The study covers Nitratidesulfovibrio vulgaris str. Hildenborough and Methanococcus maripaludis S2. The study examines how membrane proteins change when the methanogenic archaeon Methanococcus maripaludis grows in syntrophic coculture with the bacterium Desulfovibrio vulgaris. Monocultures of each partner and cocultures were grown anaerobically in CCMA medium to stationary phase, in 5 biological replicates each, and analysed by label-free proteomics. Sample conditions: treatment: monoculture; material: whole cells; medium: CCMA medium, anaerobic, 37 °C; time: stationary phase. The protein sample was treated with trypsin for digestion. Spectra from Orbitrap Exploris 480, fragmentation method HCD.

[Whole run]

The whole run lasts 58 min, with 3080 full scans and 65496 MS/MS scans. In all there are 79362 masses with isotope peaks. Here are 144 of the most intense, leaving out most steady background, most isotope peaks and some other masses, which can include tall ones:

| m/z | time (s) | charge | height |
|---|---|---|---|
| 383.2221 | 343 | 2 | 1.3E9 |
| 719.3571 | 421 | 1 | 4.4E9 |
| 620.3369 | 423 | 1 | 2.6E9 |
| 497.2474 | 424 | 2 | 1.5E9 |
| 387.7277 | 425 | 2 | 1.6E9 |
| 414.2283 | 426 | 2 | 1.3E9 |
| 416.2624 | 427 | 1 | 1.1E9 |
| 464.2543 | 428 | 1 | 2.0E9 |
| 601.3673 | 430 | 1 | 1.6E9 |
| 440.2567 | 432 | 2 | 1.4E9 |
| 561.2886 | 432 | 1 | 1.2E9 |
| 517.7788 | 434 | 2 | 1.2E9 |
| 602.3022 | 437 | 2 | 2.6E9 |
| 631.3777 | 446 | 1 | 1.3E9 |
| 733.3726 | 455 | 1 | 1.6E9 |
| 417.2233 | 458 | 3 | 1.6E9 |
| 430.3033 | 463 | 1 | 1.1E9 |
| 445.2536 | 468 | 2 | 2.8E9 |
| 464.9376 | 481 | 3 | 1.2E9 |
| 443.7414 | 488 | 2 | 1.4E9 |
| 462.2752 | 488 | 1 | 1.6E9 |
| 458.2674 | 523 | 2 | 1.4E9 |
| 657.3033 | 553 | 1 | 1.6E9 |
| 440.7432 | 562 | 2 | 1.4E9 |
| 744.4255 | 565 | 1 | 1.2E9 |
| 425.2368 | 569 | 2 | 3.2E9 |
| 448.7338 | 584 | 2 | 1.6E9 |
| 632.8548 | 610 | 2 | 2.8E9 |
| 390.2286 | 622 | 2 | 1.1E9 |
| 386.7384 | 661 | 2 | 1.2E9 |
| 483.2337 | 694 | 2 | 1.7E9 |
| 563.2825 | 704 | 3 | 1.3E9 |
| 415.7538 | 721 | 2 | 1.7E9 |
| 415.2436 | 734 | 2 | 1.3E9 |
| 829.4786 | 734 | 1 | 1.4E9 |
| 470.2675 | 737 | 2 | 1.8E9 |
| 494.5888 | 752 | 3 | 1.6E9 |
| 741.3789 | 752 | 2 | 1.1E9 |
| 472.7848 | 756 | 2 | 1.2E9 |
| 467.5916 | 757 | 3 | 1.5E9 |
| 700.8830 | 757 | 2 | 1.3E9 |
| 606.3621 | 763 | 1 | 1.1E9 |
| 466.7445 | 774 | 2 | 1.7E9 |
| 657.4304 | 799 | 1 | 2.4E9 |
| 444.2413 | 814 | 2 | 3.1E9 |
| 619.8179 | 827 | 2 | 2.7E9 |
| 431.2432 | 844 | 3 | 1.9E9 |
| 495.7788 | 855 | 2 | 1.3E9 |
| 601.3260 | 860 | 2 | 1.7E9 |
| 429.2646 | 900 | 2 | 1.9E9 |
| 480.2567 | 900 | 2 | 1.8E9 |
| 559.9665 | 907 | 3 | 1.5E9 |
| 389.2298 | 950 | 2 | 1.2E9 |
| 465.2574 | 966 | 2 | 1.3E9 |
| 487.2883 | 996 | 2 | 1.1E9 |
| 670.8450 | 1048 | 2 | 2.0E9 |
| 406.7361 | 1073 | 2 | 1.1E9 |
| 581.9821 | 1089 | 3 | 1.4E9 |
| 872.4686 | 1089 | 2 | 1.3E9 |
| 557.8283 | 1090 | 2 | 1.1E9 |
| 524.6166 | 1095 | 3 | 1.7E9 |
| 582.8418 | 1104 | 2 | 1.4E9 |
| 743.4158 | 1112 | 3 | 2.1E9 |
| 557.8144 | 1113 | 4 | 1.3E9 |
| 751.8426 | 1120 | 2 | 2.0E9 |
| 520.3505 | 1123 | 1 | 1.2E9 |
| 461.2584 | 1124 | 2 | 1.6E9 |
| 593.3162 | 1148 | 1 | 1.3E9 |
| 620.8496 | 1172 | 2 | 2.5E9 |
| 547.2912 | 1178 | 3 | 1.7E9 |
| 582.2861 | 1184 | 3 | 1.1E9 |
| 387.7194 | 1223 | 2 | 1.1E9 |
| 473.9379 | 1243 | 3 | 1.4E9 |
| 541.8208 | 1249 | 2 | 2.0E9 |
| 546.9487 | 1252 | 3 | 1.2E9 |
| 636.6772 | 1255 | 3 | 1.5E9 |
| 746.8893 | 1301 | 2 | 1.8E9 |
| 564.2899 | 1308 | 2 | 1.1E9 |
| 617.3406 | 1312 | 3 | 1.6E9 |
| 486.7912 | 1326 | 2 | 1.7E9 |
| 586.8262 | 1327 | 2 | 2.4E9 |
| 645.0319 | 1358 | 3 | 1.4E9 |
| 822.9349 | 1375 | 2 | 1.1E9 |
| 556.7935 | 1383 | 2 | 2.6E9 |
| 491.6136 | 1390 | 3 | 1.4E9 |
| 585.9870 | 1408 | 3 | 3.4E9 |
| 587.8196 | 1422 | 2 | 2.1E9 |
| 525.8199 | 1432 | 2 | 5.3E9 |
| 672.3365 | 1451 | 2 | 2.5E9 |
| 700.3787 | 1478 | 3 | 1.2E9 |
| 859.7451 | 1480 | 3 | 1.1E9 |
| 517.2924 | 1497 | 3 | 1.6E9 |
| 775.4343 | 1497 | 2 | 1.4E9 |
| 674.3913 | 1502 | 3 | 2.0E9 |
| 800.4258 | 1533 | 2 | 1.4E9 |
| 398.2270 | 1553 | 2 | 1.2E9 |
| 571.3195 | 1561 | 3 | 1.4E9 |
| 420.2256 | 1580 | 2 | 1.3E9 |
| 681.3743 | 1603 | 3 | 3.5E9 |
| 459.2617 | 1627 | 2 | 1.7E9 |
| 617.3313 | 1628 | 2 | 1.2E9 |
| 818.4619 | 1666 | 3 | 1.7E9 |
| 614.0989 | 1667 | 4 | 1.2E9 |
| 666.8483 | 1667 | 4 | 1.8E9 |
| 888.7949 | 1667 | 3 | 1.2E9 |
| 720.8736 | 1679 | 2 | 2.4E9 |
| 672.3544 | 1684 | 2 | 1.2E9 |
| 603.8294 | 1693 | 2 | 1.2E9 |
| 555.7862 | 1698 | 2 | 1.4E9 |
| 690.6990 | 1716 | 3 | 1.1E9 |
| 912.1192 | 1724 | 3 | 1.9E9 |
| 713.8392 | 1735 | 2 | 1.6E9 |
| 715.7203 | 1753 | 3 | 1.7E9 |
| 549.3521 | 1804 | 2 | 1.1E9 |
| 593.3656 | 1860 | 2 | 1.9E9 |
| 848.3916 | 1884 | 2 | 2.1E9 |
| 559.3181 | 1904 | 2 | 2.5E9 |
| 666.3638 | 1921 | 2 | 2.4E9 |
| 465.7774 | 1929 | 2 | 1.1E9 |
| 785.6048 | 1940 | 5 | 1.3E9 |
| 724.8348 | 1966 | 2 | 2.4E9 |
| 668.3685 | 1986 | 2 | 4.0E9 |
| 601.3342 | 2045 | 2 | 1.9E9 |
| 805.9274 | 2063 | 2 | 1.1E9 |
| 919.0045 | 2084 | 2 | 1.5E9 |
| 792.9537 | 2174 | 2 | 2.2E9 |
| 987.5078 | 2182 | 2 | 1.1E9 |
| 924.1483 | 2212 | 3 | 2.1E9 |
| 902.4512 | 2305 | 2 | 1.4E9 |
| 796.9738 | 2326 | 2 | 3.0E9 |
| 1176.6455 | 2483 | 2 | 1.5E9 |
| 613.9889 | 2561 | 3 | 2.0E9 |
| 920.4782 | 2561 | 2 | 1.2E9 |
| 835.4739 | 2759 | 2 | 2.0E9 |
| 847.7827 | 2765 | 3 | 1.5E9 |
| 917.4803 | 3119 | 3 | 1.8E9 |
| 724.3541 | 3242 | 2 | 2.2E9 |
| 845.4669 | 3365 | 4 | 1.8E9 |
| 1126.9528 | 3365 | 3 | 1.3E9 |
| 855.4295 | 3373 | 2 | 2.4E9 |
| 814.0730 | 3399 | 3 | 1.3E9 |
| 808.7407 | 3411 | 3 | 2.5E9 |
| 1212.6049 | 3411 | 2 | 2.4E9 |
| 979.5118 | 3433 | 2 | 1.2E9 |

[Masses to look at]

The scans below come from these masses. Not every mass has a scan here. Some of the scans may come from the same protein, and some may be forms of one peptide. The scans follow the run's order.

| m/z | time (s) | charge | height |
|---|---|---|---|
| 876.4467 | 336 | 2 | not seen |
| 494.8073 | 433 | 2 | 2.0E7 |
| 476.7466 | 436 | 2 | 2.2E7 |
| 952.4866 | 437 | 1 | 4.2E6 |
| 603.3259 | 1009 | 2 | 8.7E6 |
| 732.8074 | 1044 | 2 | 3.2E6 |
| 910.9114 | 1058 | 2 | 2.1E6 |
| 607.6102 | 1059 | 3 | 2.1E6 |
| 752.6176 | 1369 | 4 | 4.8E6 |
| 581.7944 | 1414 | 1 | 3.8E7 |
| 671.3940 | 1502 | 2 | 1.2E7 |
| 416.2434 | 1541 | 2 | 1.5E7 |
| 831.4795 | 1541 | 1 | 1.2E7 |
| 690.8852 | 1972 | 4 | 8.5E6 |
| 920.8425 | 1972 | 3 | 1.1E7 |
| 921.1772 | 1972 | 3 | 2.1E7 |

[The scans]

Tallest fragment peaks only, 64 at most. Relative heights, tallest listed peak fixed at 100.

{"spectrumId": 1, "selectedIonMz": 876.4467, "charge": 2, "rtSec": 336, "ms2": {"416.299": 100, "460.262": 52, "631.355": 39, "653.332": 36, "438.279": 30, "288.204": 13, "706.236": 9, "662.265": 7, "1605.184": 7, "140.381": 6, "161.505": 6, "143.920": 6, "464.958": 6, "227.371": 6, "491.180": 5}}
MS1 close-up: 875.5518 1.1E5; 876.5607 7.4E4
Sequence: no reliable match

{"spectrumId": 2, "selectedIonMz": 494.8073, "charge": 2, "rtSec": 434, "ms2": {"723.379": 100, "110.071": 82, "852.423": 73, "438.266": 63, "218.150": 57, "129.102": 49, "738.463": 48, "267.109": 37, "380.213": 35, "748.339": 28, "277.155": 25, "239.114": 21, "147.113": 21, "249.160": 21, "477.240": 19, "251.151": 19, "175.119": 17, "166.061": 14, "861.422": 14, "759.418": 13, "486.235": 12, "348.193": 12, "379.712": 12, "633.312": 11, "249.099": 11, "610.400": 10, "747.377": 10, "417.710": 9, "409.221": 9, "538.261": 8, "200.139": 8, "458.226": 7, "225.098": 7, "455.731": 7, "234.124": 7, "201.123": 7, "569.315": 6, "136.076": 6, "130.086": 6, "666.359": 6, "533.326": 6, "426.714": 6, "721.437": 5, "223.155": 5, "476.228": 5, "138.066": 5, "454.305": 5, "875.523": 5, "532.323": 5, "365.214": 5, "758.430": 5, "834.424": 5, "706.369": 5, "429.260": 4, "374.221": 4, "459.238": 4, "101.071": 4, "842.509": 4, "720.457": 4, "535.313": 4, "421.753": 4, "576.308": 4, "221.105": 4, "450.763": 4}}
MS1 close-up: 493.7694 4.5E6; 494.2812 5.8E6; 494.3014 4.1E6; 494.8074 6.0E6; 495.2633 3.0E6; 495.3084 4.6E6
Sequence: IHQRPPLK - very strong, 99%
Identified fragments:
101.071	imm(Q)
110.071	imm(H)
129.102	y1-H2O
130.086	y1-NH3
147.113	y1
223.155	a2
251.151	b2
365.214	b6++
421.753	b7++
438.266	y7++
454.305	y4
535.313	b4
610.400	y5
721.437	y6-NH3
738.463	y6
842.509	b7
875.523	y7

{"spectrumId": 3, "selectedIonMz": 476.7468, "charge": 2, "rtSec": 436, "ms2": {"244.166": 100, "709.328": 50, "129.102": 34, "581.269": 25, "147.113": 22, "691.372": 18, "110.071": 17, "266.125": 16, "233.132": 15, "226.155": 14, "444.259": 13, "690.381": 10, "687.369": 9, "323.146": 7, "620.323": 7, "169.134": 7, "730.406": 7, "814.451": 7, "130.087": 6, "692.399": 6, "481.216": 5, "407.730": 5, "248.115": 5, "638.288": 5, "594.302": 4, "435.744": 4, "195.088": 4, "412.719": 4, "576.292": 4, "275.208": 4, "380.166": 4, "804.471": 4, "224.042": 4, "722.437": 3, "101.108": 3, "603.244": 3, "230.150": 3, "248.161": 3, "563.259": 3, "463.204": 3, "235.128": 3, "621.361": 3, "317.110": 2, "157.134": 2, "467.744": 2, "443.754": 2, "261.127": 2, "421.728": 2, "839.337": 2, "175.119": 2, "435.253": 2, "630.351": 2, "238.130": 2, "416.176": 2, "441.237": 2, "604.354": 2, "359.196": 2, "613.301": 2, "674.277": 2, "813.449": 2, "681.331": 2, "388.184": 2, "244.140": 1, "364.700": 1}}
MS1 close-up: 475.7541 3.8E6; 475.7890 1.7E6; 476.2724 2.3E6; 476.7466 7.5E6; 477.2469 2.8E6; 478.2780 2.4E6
Sequence: AGHGGTLDPK - very strong, 99%
Identified fragments:
101.108	imm(K)
110.071	imm(H)
129.102	y1-H2O
130.087	y1-NH3
147.113	y1
195.088	int. GH
226.155	y2-H2O
238.130	a3
244.166	y2
248.115	b3-H2O
266.125	b3
323.146	b4
359.196	y3
380.166	b5
412.719	y8++
463.204	b6-H2O
467.744	precursor-H2O++
481.216	b6
576.292	b7-H2O
594.302	b7
630.351	y6
681.331	a8
687.369	y7
709.328	b8

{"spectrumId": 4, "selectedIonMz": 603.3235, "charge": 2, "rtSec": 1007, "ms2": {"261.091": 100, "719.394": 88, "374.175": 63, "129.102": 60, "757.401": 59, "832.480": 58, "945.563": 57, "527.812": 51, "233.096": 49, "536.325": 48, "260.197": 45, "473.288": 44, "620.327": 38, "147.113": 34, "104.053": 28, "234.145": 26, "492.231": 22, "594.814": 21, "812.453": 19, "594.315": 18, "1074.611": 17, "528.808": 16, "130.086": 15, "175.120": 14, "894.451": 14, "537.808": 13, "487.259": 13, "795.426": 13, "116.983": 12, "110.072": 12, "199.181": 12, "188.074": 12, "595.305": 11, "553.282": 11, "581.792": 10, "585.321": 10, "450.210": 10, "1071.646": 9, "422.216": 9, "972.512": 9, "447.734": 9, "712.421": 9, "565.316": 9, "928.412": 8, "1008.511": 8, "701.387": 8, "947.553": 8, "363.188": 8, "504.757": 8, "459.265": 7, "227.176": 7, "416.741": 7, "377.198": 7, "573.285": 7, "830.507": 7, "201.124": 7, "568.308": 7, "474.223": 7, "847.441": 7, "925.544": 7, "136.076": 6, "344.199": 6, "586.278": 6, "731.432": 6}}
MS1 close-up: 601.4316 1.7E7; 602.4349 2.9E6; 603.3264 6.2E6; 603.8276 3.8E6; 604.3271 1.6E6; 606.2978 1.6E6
Sequence: MELIVKEESK - strong, 90%
Identified fragments:
104.053	imm(M)
129.102	y1-H2O
130.086	y1-NH3
147.113	y1
199.181	int. LI-CO
227.176	int. LI
233.096	a2
234.145	y2
261.091	b2
363.188	y3
374.175	b3
416.741	y7++
459.265	a4
473.288	y8++
474.223	y4-H2O
487.259	b4
492.231	y4
537.808	y9++
594.814	precursor-NH3++
620.327	y5
701.387	y6-H2O
719.394	y6
832.480	y7
945.563	y8
972.512	b8
1074.611	y9

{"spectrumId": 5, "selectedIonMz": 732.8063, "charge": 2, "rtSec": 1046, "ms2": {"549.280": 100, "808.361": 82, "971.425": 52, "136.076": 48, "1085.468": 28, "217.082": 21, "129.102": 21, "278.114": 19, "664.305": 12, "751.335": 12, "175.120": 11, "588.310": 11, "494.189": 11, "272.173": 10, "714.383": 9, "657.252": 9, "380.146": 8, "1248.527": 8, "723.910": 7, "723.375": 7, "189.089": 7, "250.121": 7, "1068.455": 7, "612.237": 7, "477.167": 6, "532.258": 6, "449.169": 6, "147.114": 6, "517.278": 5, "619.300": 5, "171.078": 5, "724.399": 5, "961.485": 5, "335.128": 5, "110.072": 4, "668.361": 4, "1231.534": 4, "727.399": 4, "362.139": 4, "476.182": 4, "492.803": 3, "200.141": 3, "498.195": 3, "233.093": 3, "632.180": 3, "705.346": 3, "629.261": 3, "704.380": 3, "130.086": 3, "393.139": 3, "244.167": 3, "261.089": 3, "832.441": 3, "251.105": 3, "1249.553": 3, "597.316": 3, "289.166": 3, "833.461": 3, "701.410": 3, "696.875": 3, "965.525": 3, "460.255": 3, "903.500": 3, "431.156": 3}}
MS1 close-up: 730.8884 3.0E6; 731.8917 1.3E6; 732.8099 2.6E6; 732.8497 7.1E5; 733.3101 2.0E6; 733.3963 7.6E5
Sequence: TDYNYGSDPYNR - very strong, 99%
Identified fragments:
136.076	imm(Y)
175.120	y1
189.089	a2
217.082	b2
250.121	int. YN-CO
278.114	int. YN
289.166	y2
362.139	b3-H2O
380.146	b3
393.139	int. DYN
476.182	b4-H2O
477.167	b4-NH3
494.189	b4
498.195	int. YNYG
532.258	y4-NH3
549.280	y4
629.261	a5
657.252	b5
664.305	y5
751.335	y6
808.361	y7
971.425	y8
1085.468	y9
1248.527	y10

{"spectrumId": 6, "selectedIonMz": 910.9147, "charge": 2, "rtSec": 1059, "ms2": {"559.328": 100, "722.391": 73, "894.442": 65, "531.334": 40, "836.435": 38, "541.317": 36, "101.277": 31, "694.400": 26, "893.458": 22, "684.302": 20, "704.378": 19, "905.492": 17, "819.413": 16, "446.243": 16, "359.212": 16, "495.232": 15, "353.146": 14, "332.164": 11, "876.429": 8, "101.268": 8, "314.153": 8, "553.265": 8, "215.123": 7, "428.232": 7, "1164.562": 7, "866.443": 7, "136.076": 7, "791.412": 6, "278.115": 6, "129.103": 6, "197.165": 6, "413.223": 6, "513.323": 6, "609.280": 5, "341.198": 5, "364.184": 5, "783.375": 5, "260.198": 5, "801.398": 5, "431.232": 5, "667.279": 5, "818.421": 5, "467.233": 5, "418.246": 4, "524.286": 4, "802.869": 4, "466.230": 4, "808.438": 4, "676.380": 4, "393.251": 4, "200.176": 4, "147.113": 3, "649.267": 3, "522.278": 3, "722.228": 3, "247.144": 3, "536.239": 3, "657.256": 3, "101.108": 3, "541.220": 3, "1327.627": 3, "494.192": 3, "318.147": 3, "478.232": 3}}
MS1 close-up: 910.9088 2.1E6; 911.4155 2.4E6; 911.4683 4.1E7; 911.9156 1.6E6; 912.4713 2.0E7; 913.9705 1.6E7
Against scan 5, the neutral mass is about 356.22 Da heavier. Recurring here: scan 5's b4 and b5. Moved by the same mass: scan 5's y1 to 531.334 (y4 here), y4 to 905.492 (y7 here), y7 to 1164.562 (y10 here), y8 to 1327.627 (y11 here).
Sequence: TDYNYGSDPYNRDIK - strong, 90%
Identified fragments:
101.108	imm(K)
129.103	y1-H2O
136.076	imm(Y)
147.113	y1
260.198	y2
494.192	b4
513.323	y4-H2O
531.334	y4
657.256	b5
791.412	y6-NH3
802.869	y13++
808.438	y6
905.492	y7
1164.562	y10
1327.627	y11

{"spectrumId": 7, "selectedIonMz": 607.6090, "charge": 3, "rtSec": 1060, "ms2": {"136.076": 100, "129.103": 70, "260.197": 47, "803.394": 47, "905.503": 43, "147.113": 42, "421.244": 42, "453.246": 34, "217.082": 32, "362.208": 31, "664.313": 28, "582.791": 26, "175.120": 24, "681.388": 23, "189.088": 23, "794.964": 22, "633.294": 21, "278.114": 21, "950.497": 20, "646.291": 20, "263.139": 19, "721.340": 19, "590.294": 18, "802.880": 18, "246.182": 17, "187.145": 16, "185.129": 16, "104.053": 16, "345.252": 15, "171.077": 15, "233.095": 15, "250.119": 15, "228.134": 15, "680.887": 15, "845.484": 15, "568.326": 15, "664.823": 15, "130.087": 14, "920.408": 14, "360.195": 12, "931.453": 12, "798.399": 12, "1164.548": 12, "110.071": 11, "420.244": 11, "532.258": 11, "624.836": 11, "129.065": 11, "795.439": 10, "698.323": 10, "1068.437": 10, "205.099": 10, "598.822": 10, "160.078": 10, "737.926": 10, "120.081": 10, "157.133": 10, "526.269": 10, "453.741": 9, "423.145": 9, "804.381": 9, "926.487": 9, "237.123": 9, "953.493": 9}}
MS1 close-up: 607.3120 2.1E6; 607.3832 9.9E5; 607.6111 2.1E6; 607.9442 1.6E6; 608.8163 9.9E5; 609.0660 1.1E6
Same neutral mass as scan 6, in a different charge state and at about the same time. The peaks in common include that scan's y1, y2 and y13++.
Sequence: TDYNYGSDPYNRDIK - very strong, 99%
Identified fragments:
129.103	y1-H2O
130.087	y1-NH3
136.076	imm(Y)
147.113	y1
189.088	a2
217.082	b2
260.197	y2
453.246	y7++
582.791	y10++
646.291	int. PYNRD
664.313	y11++
721.340	y12++
802.880	y13++

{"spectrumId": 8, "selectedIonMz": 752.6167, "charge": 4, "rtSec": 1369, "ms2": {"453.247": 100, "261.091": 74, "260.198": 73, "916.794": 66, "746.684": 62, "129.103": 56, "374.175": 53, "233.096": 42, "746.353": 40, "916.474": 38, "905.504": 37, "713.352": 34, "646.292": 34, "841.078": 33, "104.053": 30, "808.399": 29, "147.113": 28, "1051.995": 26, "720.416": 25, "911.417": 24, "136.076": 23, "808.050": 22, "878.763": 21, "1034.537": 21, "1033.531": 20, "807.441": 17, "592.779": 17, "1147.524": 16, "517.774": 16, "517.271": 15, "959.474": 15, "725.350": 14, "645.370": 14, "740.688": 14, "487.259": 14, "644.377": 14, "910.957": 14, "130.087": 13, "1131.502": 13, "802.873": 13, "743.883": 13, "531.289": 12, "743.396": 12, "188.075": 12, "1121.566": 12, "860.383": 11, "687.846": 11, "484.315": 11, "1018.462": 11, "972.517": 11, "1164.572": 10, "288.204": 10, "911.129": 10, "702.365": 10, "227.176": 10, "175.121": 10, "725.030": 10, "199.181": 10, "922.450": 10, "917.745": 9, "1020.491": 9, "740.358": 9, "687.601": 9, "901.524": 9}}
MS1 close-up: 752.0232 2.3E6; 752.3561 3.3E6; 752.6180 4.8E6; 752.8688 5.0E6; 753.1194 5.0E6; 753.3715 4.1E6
Compared with scan 6, this peptide measures about 1186.62 Da heavier. Shared peaks include scan 6's y1, y2, y10 and y13++.
Sequence: MELIVKEESKTDYNYGSDPYNRDIK - very strong, 99%
Identified fragments:
104.053	imm(M)
129.103	y1-H2O
130.087	y1-NH3
136.076	imm(Y)
147.113	y1
199.181	int. LI-CO
227.176	int. LI
233.096	a2
260.198	y2
261.091	b2
374.175	b3
453.247	y7++
487.259	b4
645.370	y5
687.601	y23++++
687.846	y23++++ isotope
702.365	b12++
802.873	y13++
808.050	y20+++
841.078	y21+++
860.383	y14++
878.763	y22+++
916.474	y23+++
922.450	b15++
959.474	y24+++
972.517	b8
1018.462	y17++
1051.995	b18++
1147.524	y19++
1164.572	y10

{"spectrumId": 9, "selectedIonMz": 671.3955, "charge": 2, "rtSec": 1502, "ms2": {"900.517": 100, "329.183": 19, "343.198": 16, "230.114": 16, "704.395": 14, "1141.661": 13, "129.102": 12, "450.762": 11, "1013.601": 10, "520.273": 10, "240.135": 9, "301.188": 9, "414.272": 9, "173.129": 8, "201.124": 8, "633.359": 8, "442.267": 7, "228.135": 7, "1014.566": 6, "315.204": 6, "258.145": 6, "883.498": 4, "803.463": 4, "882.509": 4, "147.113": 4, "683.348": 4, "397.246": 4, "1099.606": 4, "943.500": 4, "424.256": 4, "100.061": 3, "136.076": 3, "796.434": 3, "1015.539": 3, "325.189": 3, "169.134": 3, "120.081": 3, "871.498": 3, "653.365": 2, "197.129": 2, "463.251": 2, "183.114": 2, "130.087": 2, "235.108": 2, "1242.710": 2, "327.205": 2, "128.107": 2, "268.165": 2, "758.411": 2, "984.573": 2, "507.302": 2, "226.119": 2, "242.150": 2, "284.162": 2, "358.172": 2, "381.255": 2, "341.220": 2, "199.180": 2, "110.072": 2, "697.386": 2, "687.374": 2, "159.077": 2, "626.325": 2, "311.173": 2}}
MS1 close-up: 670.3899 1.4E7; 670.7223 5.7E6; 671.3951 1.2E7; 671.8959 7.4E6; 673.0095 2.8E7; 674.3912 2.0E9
Sequence: VTGALPVALGNTTK - very strong, 99%
Identified fragments:
129.102	y1-H2O
130.087	y1-NH3
147.113	y1
159.077	int. TG
169.134	int. PV-CO
173.129	a2
183.114	b2-H2O
197.129	int. PV
201.124	b2
230.114	int. TGA
240.135	b3-H2O
242.150	int. GAL
258.145	b3
268.165	int. PVA
301.188	a4
311.173	b4-H2O
329.183	b4
341.220	int. VALG
343.198	int. TGAL
414.272	a5
424.256	b5-H2O
442.267	b5
450.762	y9++
463.251	y4
507.302	y10++
520.273	y5
633.359	y6
687.374	y7-NH3
704.395	y7
803.463	y8
882.509	y9-H2O
883.498	y9-NH3
900.517	y9
1013.601	y10
1141.661	y12
1242.710	y13
Probably co-isolated: NKDIIATYYIK [z=2] - b3 358.172, y6 758.411, y7 871.498, y8 984.573, y9 1099.606

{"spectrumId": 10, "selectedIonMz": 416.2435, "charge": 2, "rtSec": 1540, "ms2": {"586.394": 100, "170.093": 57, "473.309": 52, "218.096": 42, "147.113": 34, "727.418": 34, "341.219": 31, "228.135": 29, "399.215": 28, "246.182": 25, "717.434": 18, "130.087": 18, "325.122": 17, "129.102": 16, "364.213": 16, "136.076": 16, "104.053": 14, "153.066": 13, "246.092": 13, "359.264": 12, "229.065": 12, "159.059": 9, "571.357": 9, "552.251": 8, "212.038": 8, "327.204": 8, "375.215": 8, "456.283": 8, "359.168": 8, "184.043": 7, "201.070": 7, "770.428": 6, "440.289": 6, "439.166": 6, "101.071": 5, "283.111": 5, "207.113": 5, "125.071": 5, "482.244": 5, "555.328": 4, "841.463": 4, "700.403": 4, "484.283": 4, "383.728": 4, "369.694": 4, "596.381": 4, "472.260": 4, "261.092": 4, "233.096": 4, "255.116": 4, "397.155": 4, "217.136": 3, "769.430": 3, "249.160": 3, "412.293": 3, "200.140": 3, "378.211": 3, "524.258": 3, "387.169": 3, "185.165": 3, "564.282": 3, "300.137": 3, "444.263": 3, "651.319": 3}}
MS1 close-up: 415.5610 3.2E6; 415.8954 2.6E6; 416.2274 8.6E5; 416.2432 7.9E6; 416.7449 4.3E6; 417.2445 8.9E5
Sequence: NMLNLVK - very strong, 99%
Identified fragments:
104.053	imm(M)
129.102	y1-H2O
130.087	y1-NH3
147.113	y1
200.140	int. LN-CO
218.096	a2
228.135	int. LN
229.065	b2-NH3
246.092	b2
246.182	y2
327.204	int. NLV
341.219	int. LNL
359.264	y3
440.289	int. LNLV
456.283	y4-NH3
472.260	int. MLNL
473.309	y4
586.394	y5
700.403	y6-NH3
717.434	y6

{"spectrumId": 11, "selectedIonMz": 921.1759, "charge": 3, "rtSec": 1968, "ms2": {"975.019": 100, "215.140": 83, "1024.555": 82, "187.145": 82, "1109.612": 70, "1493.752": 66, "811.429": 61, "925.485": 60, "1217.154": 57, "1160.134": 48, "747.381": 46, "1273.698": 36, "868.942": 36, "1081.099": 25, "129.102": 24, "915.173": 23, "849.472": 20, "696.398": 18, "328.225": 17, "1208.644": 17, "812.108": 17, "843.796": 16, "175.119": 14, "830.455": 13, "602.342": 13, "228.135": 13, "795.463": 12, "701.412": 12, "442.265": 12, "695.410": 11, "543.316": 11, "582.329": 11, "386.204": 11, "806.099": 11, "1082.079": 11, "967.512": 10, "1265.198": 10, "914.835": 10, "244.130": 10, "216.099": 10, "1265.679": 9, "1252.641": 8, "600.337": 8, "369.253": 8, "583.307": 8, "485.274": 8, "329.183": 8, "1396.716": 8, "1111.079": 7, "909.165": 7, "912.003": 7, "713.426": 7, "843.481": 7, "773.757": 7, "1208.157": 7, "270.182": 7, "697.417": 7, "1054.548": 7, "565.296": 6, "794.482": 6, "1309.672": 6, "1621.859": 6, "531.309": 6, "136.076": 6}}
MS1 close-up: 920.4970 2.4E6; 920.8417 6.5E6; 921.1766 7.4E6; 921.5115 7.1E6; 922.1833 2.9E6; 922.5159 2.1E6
Sequence: TLLNTGLVVIDKPSGPTSHEVAAWVR picked at isotope +1 - very strong, 99%
Identified fragments:
175.119	y1
187.145	a2
215.140	b2
216.099	int. NT
228.135	int. LN
244.130	int. DK
270.182	int. GLV
328.225	b3
329.183	int. LNT
369.253	int. GLVV
386.204	int. LNTG
442.265	b4
531.309	y4
543.316	b5
582.329	b6-H2O
583.307	b6-NH3
600.337	b6
602.342	y5
695.410	b7-H2O
696.398	b7-NH3
701.412	y6
713.426	b7
747.381	y14++
794.482	b8-H2O
795.463	b8-NH3
811.429	y15++
830.455	y7
849.472	y24+++
868.942	y16++
914.835	precursor-H2O+++
915.173	precursor-NH3+++
925.485	y17++
967.512	y8
975.019	y18++
1024.555	y19++
1054.548	y9
1081.099	y20++
1109.612	y21++
1160.134	y22++
1208.157	y23-H2O++
1208.644	y23-NH3++
1217.154	y23++
1252.641	y11
1273.698	y24++
1309.672	y12
1396.716	y13
1493.752	y14
1621.859	y15

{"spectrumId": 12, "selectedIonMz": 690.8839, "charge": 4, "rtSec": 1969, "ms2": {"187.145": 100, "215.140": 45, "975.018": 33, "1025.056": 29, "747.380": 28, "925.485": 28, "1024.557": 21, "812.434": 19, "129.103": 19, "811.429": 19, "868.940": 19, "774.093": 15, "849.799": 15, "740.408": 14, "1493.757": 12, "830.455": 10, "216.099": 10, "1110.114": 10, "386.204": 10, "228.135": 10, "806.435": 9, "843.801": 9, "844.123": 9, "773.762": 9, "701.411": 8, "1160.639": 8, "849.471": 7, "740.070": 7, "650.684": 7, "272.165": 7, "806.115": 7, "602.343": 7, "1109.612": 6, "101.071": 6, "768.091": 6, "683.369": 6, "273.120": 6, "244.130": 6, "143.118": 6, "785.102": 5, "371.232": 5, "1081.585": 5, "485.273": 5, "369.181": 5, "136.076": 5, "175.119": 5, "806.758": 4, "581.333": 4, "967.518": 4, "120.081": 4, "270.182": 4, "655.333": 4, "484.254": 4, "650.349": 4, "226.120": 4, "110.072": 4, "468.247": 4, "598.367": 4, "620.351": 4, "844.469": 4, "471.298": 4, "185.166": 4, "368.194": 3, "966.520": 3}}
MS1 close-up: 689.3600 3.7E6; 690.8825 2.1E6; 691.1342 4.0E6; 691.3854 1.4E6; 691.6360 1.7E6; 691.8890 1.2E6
Sequence: TLLNTGLVVIDKPSGPTSHEVAAWVR - very strong, 99%
Identified fragments:
110.072	imm(H)
175.119	y1
187.145	a2
215.140	b2
216.099	int. NT
228.135	int. LN
244.130	int. DK
270.182	int. GLV
273.120	int. NTG
371.232	int. TGLV
386.204	int. LNTG
484.254	y8++
602.343	y5
650.349	y18+++
650.684	y18+++ isotope
655.333	y12++
683.369	y19+++
701.411	y6
740.070	y21+++
740.408	y21+++ isotope
747.380	y14++
773.762	y22+++
774.093	y22+++ isotope
811.429	y15++
812.434	y7-H2O
830.455	y7
849.471	y24+++
849.799	y24+++ isotope
868.940	y16++
925.485	y17++
967.518	y8
975.018	y18++
1024.557	y19++
1025.056	y19++ isotope
1109.612	y21++
1110.114	y21++ isotope
1493.757	y14

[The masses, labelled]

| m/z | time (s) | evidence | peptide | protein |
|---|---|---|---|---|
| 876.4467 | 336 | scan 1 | not assigned | - |
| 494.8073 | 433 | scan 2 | IHQRPPLK | truB |
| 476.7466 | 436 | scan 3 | AGHGGTLDPK | truB |
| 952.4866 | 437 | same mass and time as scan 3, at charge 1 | AGHGGTLDPK | truB |
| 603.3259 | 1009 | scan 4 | MELIVKEESK | truB |
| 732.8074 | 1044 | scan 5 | TDYNYGSDPYNR | truB |
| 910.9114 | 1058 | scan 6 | TDYNYGSDPYNRDIK | truB |
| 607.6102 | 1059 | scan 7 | TDYNYGSDPYNRDIK | truB |
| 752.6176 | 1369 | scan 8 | MELIVKEESKTDYNYGSDPYNRDIK | truB |
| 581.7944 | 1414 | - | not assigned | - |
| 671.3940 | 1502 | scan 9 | VTGALPVALGNTTK | truB |
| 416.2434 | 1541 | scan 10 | NMLNLVK | truB |
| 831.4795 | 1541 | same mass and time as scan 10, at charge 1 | NMLNLVK | truB |
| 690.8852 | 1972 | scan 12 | TLLNTGLVVIDKPSGPTSHEVAAWVR | truB |
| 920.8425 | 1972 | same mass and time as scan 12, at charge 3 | TLLNTGLVVIDKPSGPTSHEVAAWVR | truB |
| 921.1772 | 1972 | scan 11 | TLLNTGLVVIDKPSGPTSHEVAAWVR picked at isotope +1 | truB |

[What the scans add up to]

- Scans 2, 3, 4, 5, 6, 7, 8, 9, 10, 11 and 12: 9 peptides of Probable tRNA pseudouridine synthase B (truB, Q6LWM3). These scans cover residues 1-82 and 120-127 of its 333 residues.